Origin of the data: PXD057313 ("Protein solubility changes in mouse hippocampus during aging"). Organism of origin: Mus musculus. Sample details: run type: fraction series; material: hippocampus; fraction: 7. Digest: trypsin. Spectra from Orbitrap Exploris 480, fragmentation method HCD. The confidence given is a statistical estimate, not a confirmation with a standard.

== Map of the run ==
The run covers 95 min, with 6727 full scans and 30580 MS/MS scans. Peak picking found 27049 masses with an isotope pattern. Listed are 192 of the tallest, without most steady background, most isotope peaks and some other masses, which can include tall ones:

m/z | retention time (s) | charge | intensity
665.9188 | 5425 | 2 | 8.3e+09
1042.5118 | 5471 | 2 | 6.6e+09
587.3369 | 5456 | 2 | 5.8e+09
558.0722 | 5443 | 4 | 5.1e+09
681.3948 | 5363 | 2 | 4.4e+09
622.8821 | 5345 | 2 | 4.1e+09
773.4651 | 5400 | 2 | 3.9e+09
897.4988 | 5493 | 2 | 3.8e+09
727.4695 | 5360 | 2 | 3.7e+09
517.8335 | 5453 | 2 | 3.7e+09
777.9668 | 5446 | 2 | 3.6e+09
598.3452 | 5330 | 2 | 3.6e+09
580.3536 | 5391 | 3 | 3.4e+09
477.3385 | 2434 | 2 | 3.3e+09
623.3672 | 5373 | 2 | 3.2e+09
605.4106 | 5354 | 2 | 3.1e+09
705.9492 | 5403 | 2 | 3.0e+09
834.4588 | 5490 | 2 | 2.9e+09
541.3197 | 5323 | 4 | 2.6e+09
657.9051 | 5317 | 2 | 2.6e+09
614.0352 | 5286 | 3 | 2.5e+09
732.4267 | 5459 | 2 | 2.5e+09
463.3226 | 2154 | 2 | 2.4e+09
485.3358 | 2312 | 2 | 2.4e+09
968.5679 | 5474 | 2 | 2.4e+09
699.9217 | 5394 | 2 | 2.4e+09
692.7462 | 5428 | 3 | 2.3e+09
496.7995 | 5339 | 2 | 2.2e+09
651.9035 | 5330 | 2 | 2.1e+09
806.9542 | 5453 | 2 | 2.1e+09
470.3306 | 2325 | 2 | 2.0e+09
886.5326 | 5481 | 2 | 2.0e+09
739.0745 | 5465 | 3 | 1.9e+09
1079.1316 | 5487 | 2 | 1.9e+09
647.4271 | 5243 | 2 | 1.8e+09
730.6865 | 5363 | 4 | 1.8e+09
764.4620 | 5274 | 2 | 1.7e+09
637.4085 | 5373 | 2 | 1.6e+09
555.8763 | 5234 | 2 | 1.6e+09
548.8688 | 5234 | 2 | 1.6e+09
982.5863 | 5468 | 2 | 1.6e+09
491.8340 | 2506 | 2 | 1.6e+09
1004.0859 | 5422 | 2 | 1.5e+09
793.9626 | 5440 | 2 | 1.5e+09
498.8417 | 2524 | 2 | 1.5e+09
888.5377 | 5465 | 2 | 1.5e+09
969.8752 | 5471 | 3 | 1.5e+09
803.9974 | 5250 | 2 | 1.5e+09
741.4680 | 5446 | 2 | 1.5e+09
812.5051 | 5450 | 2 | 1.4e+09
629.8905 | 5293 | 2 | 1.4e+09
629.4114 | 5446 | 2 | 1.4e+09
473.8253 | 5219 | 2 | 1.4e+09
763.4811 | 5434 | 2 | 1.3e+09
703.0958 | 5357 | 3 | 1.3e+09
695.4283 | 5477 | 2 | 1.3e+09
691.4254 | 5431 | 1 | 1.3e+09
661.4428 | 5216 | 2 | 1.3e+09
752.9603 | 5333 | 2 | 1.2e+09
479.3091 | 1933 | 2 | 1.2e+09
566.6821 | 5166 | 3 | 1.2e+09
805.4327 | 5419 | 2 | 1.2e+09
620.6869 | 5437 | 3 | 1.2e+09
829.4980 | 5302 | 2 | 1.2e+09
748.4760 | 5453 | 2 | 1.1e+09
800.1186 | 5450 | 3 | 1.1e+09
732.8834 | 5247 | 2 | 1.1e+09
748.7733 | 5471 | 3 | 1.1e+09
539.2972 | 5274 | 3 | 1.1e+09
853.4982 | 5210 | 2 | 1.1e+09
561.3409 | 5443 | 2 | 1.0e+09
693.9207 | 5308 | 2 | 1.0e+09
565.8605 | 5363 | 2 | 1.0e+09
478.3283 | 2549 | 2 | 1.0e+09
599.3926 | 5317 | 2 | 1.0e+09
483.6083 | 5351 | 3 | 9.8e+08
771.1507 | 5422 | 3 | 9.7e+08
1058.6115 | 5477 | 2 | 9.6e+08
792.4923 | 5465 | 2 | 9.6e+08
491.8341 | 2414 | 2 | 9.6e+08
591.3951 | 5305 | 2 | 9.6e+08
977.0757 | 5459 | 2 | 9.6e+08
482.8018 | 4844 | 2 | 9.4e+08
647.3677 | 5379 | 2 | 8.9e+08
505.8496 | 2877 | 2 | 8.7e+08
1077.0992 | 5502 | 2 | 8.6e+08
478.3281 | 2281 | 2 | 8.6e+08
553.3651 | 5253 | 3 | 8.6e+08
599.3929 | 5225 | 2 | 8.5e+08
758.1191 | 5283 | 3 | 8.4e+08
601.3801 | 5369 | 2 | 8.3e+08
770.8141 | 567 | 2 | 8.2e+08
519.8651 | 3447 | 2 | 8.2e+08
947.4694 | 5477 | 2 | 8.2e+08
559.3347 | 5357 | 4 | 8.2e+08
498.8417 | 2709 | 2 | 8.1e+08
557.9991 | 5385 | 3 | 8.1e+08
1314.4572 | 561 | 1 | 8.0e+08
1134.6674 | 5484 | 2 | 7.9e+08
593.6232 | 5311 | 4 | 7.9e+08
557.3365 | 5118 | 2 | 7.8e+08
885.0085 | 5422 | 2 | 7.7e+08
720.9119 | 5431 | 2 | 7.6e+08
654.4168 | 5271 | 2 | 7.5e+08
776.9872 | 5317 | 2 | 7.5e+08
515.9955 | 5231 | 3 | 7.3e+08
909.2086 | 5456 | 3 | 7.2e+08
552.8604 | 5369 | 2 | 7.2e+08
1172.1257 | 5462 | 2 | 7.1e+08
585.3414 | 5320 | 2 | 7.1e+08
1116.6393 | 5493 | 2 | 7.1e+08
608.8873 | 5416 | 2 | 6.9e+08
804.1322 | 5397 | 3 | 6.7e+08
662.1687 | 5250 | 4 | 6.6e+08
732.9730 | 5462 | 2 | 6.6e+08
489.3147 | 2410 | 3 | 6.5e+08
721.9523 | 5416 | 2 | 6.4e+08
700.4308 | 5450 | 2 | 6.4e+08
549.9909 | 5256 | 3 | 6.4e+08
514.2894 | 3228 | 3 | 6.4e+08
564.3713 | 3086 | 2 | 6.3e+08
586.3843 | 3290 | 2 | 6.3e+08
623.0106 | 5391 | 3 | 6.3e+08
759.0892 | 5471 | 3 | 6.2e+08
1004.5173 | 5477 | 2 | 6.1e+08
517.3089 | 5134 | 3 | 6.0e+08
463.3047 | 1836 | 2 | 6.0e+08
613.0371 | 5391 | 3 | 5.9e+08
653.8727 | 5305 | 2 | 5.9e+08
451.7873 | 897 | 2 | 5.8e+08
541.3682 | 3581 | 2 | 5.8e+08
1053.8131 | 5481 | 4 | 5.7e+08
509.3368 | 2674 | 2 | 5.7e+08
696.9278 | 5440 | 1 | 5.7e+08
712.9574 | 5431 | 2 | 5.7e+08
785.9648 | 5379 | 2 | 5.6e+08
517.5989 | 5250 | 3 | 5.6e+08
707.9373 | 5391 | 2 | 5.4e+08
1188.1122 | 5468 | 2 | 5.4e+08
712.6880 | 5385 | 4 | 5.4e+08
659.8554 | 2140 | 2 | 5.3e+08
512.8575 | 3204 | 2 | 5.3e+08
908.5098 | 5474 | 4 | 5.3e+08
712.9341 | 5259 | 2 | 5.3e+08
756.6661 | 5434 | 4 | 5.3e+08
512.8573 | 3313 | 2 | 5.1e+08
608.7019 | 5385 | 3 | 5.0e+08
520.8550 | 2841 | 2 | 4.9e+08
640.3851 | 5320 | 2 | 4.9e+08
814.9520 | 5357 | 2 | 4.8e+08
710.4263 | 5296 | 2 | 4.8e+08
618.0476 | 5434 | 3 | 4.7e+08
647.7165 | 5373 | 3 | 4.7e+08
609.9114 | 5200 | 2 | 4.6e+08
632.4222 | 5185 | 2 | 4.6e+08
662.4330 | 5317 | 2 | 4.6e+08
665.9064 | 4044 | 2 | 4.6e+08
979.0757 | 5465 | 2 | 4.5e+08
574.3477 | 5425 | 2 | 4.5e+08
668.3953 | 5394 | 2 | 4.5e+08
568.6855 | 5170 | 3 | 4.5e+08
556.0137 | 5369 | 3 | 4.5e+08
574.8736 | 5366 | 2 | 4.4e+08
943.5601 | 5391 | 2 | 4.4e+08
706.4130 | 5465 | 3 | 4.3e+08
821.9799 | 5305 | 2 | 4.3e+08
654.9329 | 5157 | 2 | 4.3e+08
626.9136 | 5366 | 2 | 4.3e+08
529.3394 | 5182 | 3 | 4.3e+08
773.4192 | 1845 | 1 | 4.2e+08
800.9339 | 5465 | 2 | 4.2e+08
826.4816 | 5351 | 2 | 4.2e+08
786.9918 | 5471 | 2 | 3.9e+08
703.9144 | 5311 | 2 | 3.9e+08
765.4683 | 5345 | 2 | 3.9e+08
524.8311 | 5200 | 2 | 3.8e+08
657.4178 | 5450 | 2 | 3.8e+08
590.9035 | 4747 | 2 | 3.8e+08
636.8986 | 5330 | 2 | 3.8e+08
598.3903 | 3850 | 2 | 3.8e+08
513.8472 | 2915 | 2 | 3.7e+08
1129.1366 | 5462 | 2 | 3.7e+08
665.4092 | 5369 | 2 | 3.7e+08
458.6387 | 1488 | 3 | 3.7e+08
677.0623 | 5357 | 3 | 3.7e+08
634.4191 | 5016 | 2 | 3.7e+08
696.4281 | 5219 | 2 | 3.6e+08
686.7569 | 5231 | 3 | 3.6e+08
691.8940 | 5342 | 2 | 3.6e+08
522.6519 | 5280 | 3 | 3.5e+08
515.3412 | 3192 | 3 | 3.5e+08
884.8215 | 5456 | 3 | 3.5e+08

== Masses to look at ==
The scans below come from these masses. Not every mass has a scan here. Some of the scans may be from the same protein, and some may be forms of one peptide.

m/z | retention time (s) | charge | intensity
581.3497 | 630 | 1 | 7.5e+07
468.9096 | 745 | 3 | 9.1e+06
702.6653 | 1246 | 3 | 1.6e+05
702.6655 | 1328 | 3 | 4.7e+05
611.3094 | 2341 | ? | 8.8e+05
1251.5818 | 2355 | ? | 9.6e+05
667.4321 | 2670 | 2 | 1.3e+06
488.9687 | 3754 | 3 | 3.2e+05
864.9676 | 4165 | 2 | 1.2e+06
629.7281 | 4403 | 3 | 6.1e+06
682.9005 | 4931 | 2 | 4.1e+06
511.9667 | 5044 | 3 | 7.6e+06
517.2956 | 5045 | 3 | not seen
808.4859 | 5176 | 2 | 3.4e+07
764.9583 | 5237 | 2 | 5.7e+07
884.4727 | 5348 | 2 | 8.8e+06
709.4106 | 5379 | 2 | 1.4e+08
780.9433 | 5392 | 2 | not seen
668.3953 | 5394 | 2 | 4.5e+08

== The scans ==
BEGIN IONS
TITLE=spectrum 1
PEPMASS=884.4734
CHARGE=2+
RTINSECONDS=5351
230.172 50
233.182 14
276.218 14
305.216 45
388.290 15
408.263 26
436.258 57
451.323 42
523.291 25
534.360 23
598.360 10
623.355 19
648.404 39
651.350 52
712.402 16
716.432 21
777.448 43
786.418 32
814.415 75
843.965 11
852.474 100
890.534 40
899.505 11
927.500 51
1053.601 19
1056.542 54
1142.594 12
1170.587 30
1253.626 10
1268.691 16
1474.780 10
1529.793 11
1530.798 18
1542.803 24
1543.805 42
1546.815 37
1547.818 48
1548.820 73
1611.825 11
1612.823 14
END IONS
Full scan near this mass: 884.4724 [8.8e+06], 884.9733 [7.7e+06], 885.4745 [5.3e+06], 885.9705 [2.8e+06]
Putative peptide: (tmtpro)-MSQYLENM(ox)K(tmtpro)
Posterior probability: 0.99
Source protein: NADH-cytochrome b5 reductase 3 (Cyb5r3, Q9DCN2)
Peak labels: {"intact tag": 305.216, "a1": 408.263, "b1": 436.258, "y1": 451.323, "b2": 523.291, "y2-CH4SO": 534.360, "y2": 598.360, "a3": 623.355, "y3-CH4SO": 648.404, "b3": 651.350, "y3": 712.402, "y4-CH4SO": 777.448, "a4": 786.418, "b4": 814.415, "prec-CH4SO++": 852.474, "y5-CH4SO": 890.534, "a5": 899.505, "b5": 927.500, "y6-CH4SO": 1053.601, "b6": 1056.542, "a7": 1142.594, "b7": 1170.587, "b8-CH4SO": 1253.626, "y8-CH4SO": 1268.691}

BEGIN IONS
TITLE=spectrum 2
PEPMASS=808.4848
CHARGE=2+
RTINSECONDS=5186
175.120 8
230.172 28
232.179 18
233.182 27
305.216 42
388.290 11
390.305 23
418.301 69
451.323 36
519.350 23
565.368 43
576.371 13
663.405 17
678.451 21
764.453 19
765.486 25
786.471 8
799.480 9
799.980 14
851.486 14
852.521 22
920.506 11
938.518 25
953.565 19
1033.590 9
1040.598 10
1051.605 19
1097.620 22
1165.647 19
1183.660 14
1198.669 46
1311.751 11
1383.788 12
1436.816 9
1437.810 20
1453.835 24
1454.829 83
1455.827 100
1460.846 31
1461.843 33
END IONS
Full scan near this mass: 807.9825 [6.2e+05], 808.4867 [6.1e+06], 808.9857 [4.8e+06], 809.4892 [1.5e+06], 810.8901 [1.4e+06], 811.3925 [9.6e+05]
Putative peptide: (tmtpro)-LTGSTSSLNK(tmtpro)
Posterior probability: 0.99
Source protein: Exocyst complex component 1 (Exoc1, Q8R3S6)
Peak labels: {"intact tag": 305.216, "a1": 390.305, "b1": 418.301, "y1": 451.323, "b2": 519.350, "y2": 565.368, "b3": 576.371, "b4": 663.405, "y3": 678.451, "b5": 764.453, "y4": 765.486, "prec-H2O++": 799.480, "prec-H2O++ M+1": 799.980, "b6": 851.486, "y5": 852.521, "b7-H2O": 920.506, "b7": 938.518, "y6": 953.565, "b8-H2O": 1033.590, "y7": 1040.598, "b8": 1051.605, "y8": 1097.620, "b9": 1165.647, "y9": 1198.669}

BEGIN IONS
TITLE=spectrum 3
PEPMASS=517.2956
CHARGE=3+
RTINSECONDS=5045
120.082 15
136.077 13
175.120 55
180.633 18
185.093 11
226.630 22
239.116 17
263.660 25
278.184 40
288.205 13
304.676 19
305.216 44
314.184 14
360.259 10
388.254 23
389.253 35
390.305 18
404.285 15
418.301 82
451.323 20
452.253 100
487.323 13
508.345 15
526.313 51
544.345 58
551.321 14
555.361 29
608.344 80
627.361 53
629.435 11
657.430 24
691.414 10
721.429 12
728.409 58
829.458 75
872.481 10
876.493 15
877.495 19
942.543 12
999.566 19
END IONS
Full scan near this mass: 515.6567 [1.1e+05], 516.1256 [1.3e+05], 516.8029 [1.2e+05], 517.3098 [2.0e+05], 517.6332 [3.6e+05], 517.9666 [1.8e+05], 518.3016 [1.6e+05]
Putative peptide: (tmtpro)-M(ox)VGLTTTHTLR
Posterior probability: 0.90
Source protein: EPM2A-interacting protein 1 (Epm2aip1, Q8VEH5)
Peak labels: {"y1": 175.120, "int TH": 239.116, "y4++": 263.660, "y2": 288.205, "intact tag": 305.216, "y5++": 314.184, "y3": 389.253, "b1": 452.253, "b2-CH4SO": 487.323, "y4": 526.313, "b3-CH4SO": 544.345, "b2": 551.321, "b3": 608.344, "y5": 627.361, "b4-CH4SO": 657.430, "b4": 721.429, "y6": 728.409, "y7": 829.458, "y8": 942.543, "y9": 999.566}

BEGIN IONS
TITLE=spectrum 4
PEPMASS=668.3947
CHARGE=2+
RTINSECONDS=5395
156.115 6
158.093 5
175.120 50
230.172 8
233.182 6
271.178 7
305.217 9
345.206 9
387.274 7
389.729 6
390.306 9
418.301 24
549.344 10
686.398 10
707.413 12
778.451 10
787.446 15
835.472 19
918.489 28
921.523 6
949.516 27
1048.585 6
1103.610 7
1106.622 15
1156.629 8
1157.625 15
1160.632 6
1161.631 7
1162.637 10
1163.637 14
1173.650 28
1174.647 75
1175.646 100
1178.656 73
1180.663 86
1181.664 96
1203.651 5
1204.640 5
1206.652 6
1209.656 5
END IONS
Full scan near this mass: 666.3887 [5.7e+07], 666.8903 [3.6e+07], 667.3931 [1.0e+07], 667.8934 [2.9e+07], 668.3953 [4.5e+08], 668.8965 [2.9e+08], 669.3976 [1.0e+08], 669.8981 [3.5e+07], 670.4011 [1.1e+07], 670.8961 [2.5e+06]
Putative peptide: (tmtpro)-LMTGAGNVLR
Posterior probability: 0.99
Source protein: Sodium/calcium exchanger 2 (Slc8a2, Q8K596)
Peak labels: {"y1-NH3": 158.093, "y1": 175.120, "y2-NH3": 271.178, "intact tag": 305.217, "y3": 387.274, "a1": 390.306, "b1": 418.301, "b2": 549.344, "y7": 686.398, "b4": 707.413, "b5": 778.451, "y8": 787.446, "b6": 835.472, "y9": 918.489, "a7": 921.523, "b7": 949.516, "b8": 1048.585}

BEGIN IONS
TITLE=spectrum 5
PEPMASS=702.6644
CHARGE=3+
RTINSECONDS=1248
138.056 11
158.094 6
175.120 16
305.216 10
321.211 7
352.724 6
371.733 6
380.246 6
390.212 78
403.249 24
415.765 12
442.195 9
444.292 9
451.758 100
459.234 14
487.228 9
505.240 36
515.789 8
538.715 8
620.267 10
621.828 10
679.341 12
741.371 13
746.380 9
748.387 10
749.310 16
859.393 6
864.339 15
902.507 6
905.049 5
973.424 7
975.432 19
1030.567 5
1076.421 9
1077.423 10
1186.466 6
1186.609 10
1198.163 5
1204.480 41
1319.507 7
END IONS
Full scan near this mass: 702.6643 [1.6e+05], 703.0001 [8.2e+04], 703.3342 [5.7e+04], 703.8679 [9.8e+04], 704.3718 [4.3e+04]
Putative peptide: (tmtpro)-RPGATDGAPDDEDDGASR
Posterior probability: 0.99
Source protein: Sodium/calcium exchanger 2 (Slc8a2, Q8K596)
Peak labels: {"y1-NH3": 158.094, "y1": 175.120, "intact tag": 305.216, "y4": 390.212, "int PGATD": 442.195, "b6++": 451.758, "y5-H2O": 487.228, "y5": 505.240, "b8++": 515.789, "y10++": 538.715, "y6": 620.267, "b10++": 621.828, "b11++": 679.341, "y7": 749.310, "y8": 864.339, "b6": 902.507, "b8": 1030.567, "y10": 1076.421, "y10 M+1": 1077.423, "y12-H2O": 1186.466, "y12": 1204.480, "y13": 1319.507}

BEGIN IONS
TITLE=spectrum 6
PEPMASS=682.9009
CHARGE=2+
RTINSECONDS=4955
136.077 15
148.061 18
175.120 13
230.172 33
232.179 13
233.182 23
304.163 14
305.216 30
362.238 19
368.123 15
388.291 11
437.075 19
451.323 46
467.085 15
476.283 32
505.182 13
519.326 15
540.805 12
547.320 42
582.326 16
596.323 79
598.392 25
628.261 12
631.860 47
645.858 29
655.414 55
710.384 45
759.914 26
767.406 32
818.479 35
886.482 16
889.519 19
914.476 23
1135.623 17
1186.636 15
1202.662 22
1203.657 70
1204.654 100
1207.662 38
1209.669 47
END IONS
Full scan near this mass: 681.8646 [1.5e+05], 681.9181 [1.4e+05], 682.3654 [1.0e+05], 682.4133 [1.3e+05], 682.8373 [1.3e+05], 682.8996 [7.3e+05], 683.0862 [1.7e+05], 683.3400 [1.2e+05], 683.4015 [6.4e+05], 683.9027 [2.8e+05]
Putative peptide: (tmtpro)-GNAYGFK(tmtpro)
Posterior probability: 0.99
Source protein: Disheveled-associated activator of morphogenesis 1 (Daam1, Q8BPM0)
Peak labels: {"imm(Y)": 136.077, "intact tag": 305.216, "b1": 362.238, "y1": 451.323, "b2": 476.283, "a3": 519.326, "b3": 547.320, "y2": 598.392, "y3": 655.414, "b4": 710.384, "b5": 767.406, "y4": 818.479, "a6": 886.482, "y5": 889.519, "b6": 914.476}

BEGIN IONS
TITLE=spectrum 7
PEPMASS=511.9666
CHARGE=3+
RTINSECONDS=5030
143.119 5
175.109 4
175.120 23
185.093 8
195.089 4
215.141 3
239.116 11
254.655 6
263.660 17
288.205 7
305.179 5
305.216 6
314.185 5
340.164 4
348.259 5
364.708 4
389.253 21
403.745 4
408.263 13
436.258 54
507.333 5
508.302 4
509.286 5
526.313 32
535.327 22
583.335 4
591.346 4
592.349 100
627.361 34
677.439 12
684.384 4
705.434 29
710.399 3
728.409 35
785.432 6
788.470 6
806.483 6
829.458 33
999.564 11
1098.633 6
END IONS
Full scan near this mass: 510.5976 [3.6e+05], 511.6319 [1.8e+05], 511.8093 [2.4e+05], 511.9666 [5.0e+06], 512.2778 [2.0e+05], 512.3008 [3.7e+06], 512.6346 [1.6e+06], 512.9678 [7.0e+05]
Relative to scan 3, this peptide measures about 15.99 Da lighter. The peaks in common include scan 3's y3, y4, y4++, y5, y5++, y6, y7 and y9. Moved by the same mass: scan 3's b1 to 436.258, b2 to 535.327, b3 to 592.349, b4 to 705.434.
Putative peptide: (tmtpro)-MVGLTTTHTLR
Posterior probability: 0.99
Source protein: EPM2A-interacting protein 1 (Epm2aip1, Q8VEH5)
Peak labels: {"y1": 175.120, "int LT": 215.141, "int TH": 239.116, "y4-H2O++": 254.655, "y4++": 263.660, "y2": 288.205, "y5-H2O++": 305.179, "intact tag": 305.216, "y5++": 314.185, "int TTH": 340.164, "y6++": 364.708, "y3": 389.253, "a1": 408.263, "b1": 436.258, "a2": 507.333, "y4-H2O": 508.302, "y4-NH3": 509.286, "y4": 526.313, "b2": 535.327, "b3": 592.349, "y5": 627.361, "a4": 677.439, "b4": 705.434, "y6-H2O": 710.399, "y6": 728.409, "b5-H2O": 788.470, "b5": 806.483, "y7": 829.458, "y9": 999.564, "y10": 1098.633}

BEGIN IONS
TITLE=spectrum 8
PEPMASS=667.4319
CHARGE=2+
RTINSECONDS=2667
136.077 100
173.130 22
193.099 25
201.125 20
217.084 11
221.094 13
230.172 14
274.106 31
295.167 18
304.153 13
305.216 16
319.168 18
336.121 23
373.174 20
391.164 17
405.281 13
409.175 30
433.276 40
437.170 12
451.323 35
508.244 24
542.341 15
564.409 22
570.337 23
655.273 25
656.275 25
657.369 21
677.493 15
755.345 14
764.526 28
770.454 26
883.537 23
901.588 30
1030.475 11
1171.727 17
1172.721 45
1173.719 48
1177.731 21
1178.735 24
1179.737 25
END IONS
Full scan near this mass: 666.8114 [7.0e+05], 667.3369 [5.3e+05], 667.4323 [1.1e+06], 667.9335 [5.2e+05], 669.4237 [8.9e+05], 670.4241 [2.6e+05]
Putative peptide: (tmtpro)-AGHSLIK(tmtpro)
Posterior probability: 0.95
Source protein: Unconventional myosin-Ib (Myo1b, P46735)
Peak labels: {"intact tag": 305.216, "a2": 405.281, "b2": 433.276, "y1": 451.323, "a3": 542.341, "y2": 564.409, "b3": 570.337, "b4": 657.369, "y3": 677.493, "y4": 764.526, "b5": 770.454, "b6": 883.537, "y5": 901.588}

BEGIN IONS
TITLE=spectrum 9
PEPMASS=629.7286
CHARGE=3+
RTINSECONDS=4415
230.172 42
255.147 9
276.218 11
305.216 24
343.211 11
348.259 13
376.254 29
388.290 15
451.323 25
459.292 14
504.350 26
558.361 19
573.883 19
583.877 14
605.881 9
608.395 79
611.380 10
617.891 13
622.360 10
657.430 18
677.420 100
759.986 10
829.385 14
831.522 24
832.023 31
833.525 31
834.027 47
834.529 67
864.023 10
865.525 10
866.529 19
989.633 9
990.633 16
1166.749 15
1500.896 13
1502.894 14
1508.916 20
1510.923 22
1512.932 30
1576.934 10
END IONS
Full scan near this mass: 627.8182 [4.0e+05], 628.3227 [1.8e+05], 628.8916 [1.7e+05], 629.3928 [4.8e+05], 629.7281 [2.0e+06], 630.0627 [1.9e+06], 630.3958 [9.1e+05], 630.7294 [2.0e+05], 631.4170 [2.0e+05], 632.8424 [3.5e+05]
Putative peptide: (tmtpro)-AM(ox)VVGK(tmtpro)PEK(tmtpro)
Posterior probability: 0.99
Source protein: Haloacid dehalogenase-like hydrolase domain-containing protein 2 (Hdhd2, Q3UGR5)
Peak labels: {"intact tag": 305.216, "a1": 348.259, "b1": 376.254, "y1": 451.323, "b2-CH4SO": 459.292, "b3-CH4SO": 558.361, "y5++": 583.877, "b6++": 605.881, "prec-CH4SO+++": 608.395, "b3": 622.360, "b4-CH4SO": 657.430, "y3": 677.420, "y5": 1166.749}

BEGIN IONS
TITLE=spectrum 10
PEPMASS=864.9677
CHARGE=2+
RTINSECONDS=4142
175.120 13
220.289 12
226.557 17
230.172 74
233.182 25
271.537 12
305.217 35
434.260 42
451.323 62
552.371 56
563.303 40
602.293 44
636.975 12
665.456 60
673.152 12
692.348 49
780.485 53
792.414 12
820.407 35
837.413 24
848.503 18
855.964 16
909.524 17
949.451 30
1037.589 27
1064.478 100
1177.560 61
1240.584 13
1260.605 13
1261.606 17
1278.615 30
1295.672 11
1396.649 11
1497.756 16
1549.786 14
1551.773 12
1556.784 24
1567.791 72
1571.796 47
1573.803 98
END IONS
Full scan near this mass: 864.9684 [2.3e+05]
Putative peptide: (tmtpro)-EEEQEDLTK(tmtpro)
Posterior probability: 0.99
Source protein: SWI/SNF complex subunit SMARCC2 (Smarcc2, Q6PDG5)
Peak labels: {"intact tag": 305.217, "b1": 434.260, "y1": 451.323, "y2": 552.371, "b2": 563.303, "y3": 665.456, "b3": 692.348, "y4": 780.485, "a4": 792.414, "b4": 820.407, "prec-H2O++": 855.964, "y5": 909.524, "b5": 949.451, "y6": 1037.589, "b6": 1064.478, "b7": 1177.560, "b8-H2O": 1260.605, "b8-H2O M+1": 1261.606, "b8": 1278.615, "y8": 1295.672}

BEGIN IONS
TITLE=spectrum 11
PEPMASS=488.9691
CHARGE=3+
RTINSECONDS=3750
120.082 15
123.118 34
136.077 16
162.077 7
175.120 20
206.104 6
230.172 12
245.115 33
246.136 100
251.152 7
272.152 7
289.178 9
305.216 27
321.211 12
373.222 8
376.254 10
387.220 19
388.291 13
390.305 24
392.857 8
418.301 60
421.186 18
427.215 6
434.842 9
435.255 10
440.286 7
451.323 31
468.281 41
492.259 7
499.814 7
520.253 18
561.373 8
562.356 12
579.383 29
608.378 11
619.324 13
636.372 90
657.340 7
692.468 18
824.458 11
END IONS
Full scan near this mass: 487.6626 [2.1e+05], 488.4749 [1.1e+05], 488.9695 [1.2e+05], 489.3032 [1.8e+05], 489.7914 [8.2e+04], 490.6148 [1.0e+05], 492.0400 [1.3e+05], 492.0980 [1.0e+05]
Putative peptide: (tmtpro)-YPAHLQK(tmtpro)
Posterior probability: 0.99
Source protein: Coiled-coil domain-containing protein 66 (Ccdc66, Q6NS45)
Peak labels: {"imm(Y)": 136.077, "intact tag": 305.216, "b4++": 387.220, "a1": 440.286, "y1": 451.323, "b1": 468.281, "y2-H2O": 561.373, "y2-NH3": 562.356, "y2": 579.383, "a3": 608.378, "b3": 636.372, "y3": 692.468}

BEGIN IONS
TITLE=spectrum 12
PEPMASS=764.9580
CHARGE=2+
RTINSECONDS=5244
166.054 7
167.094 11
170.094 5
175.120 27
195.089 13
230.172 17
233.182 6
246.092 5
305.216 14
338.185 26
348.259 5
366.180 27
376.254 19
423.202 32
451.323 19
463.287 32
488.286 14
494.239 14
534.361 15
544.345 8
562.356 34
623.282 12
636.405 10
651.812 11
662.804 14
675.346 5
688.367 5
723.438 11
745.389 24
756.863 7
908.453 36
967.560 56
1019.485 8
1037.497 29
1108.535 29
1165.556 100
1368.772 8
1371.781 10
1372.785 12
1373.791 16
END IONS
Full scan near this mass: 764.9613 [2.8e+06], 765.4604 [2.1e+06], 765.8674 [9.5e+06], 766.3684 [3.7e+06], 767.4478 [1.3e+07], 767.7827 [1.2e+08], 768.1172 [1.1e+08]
Putative peptide: (tmtpro)-ASVPFSGQK(tmtpro)
Posterior probability: 0.99
Source protein: Xaa-Pro dipeptidase (Pepd, Q11136)
Peak labels: {"intact tag": 305.216, "a1": 348.259, "b1": 376.254, "y1": 451.323, "b2": 463.287, "a3": 534.361, "b3-H2O": 544.345, "b3": 562.356, "y3": 636.405, "y4": 723.438, "y6": 967.560}

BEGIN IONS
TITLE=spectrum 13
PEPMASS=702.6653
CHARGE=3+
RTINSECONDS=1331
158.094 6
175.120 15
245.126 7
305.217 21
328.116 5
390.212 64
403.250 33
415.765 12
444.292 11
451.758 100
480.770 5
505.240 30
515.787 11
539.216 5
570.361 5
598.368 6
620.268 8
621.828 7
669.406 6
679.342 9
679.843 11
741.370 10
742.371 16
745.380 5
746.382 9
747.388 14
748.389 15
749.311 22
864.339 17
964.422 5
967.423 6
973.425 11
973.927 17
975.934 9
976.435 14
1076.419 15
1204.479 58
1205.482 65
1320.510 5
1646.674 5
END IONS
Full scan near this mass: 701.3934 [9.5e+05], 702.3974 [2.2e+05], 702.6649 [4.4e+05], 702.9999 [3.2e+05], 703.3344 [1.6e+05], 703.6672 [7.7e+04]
Same precursor as scan 5. Shared peaks include that scan's y1, y4, y5, y6, y7, y8, y10 and y12.
Putative peptide: (tmtpro)-RPGATDGAPDDEDDGASR
Posterior probability: 0.90
Source protein: Sodium/calcium exchanger 2 (Slc8a2, Q8K596)
Peak labels: {"y1-NH3": 158.094, "y1": 175.120, "y2-NH3": 245.126, "intact tag": 305.217, "int PDD": 328.116, "y4": 390.212, "b6++": 451.758, "y5": 505.240, "b8++": 515.787, "b3-NH3": 598.368, "y6": 620.268, "b10++": 621.828, "b4-NH3": 669.406, "b11++": 679.342, "b11++ M+1": 679.843, "y7": 749.311, "y8": 864.339, "y10": 1076.419, "y12": 1204.479, "y12 M+1": 1205.482}

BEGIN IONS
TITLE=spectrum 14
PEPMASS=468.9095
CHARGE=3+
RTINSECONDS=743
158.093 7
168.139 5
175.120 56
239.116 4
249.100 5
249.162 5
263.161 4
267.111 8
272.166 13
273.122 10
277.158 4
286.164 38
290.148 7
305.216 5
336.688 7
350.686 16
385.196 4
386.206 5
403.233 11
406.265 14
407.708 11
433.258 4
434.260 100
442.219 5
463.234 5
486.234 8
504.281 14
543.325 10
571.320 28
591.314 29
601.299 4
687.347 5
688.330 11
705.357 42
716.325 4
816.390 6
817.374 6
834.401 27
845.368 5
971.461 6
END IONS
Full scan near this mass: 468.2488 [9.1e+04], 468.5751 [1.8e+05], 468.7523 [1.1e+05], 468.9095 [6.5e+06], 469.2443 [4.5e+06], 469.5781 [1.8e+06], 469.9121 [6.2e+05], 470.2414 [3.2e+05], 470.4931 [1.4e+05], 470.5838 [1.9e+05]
Putative peptide: (tmtpro)-EHENSTLDR
Posterior probability: 0.99
Source protein: Disheveled-associated activator of morphogenesis 1 (Daam1, Q8BPM0)
Peak labels: {"y1-NH3": 158.093, "y1": 175.120, "int HE-CO": 239.116, "int HE-H2O": 249.100, "int HE": 267.111, "y2-NH3": 273.122, "b2-H2O++": 277.158, "b2++": 286.164, "y2": 290.148, "intact tag": 305.216, "b3++": 350.686, "y3-NH3": 386.206, "y3": 403.233, "a1": 406.265, "b4++": 407.708, "b1": 434.260, "b5-H2O++": 442.219, "prec-NH3+++": 463.234, "y8++": 486.234, "y4": 504.281, "a2": 543.325, "b2": 571.320, "y5": 591.314, "y6-H2O": 687.347, "y6-NH3": 688.330, "y6": 705.357, "y7-H2O": 816.390, "y7-NH3": 817.374, "y7": 834.401, "y8": 971.461}

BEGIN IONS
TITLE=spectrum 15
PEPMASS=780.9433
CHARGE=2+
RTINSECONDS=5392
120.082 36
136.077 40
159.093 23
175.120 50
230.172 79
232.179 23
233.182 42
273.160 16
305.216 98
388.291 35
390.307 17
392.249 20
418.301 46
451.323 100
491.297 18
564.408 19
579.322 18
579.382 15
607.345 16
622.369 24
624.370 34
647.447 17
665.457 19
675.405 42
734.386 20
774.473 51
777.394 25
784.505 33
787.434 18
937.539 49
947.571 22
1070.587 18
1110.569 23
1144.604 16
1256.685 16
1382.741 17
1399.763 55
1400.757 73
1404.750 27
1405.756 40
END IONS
Putative peptide: (tmtpro)-WNETFQK(tmtpro)
Posterior probability: 0.95
Source protein: Epimerase family protein SDR39U1 (Sdr39u1, Q5M8N4)
Peak labels: {"imm(F)": 120.082, "imm(W)": 159.093, "intact tag": 305.216, "y1": 451.323, "b1": 491.297, "y2": 579.382, "b3": 734.386, "y6": 1070.587, "b6": 1110.569}

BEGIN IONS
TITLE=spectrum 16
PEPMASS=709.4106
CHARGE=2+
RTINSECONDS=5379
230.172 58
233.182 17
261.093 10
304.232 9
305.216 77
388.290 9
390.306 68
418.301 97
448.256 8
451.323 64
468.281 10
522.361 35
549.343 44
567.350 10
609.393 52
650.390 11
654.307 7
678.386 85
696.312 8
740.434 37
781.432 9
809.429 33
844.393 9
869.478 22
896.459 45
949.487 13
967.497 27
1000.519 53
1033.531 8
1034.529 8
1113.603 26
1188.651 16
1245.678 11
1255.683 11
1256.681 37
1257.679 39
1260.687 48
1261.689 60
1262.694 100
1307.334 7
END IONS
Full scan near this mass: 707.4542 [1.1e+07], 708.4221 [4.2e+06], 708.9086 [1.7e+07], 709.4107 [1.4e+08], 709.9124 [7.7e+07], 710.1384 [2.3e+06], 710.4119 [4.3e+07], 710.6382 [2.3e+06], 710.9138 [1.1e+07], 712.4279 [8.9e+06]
Putative peptide: (tmtpro)-IMEMSAK(tmtpro)
Posterior probability: 0.99
Source protein: 4-trimethylaminobutyraldehyde dehydrogenase (Aldh9a1, Q9JLJ2)
Peak labels: {"int ME": 261.093, "intact tag": 305.216, "a1": 390.306, "b1": 418.301, "y1": 451.323, "y2": 522.361, "b2": 549.343, "y3": 609.393, "a3": 650.390, "b3": 678.386, "y4": 740.434, "a4": 781.432, "b4": 809.429, "y5": 869.478, "b5": 896.459, "b6-H2O": 949.487, "b6": 967.497, "y6": 1000.519}

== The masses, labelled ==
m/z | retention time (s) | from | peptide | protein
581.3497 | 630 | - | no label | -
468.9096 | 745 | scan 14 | (tmtpro)-EHENSTLDR | Daam1
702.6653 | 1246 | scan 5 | (tmtpro)-RPGATDGAPDDEDDGASR | Slc8a2
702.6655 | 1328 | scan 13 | (tmtpro)-RPGATDGAPDDEDDGASR | Slc8a2
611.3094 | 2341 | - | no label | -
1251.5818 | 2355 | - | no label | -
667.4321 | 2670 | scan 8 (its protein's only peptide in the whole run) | (tmtpro)-AGHSLIK(tmtpro) | Myo1b (rests on one peptide)
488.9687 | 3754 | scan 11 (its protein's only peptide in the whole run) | (tmtpro)-YPAHLQK(tmtpro) | Ccdc66 (rests on one peptide)
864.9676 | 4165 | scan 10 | (tmtpro)-EEEQEDLTK(tmtpro) | Smarcc2
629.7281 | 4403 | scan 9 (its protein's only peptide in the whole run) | (tmtpro)-AM(ox)VVGK(tmtpro)PEK(tmtpro) | Hdhd2 (rests on one peptide)
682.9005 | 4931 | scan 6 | (tmtpro)-GNAYGFK(tmtpro) | Daam1
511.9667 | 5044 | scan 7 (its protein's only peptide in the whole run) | (tmtpro)-MVGLTTTHTLR | Epm2aip1 (rests on one peptide)
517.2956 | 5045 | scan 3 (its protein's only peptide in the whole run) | (tmtpro)-M(ox)VGLTTTHTLR | Epm2aip1 (rests on one peptide)
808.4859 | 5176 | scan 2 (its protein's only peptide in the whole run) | (tmtpro)-LTGSTSSLNK(tmtpro) | Exoc1 (rests on one peptide)
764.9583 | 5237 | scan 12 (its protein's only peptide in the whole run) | (tmtpro)-ASVPFSGQK(tmtpro) | Pepd (rests on one peptide)
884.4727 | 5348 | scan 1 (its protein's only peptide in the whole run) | (tmtpro)-MSQYLENM(ox)K(tmtpro) | Cyb5r3 (rests on one peptide)
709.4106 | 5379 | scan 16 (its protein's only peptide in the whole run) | (tmtpro)-IMEMSAK(tmtpro) | Aldh9a1 (rests on one peptide)
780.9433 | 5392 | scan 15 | (tmtpro)-WNETFQK(tmtpro) | Sdr39u1
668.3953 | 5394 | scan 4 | (tmtpro)-LMTGAGNVLR | Slc8a2

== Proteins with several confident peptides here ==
- Scans 4, 5 and 13: 2 peptides of Sodium/calcium exchanger 2 (Slc8a2, Q8K596). These scans cover residues 360-369 and 378-395 of its 921 residues.
- Scans 6 and 14: 2 peptides of Disheveled-associated activator of morphogenesis 1 (Daam1, Q8BPM0). These scans cover residues 322-330 and 829-835 of its 1077 residues.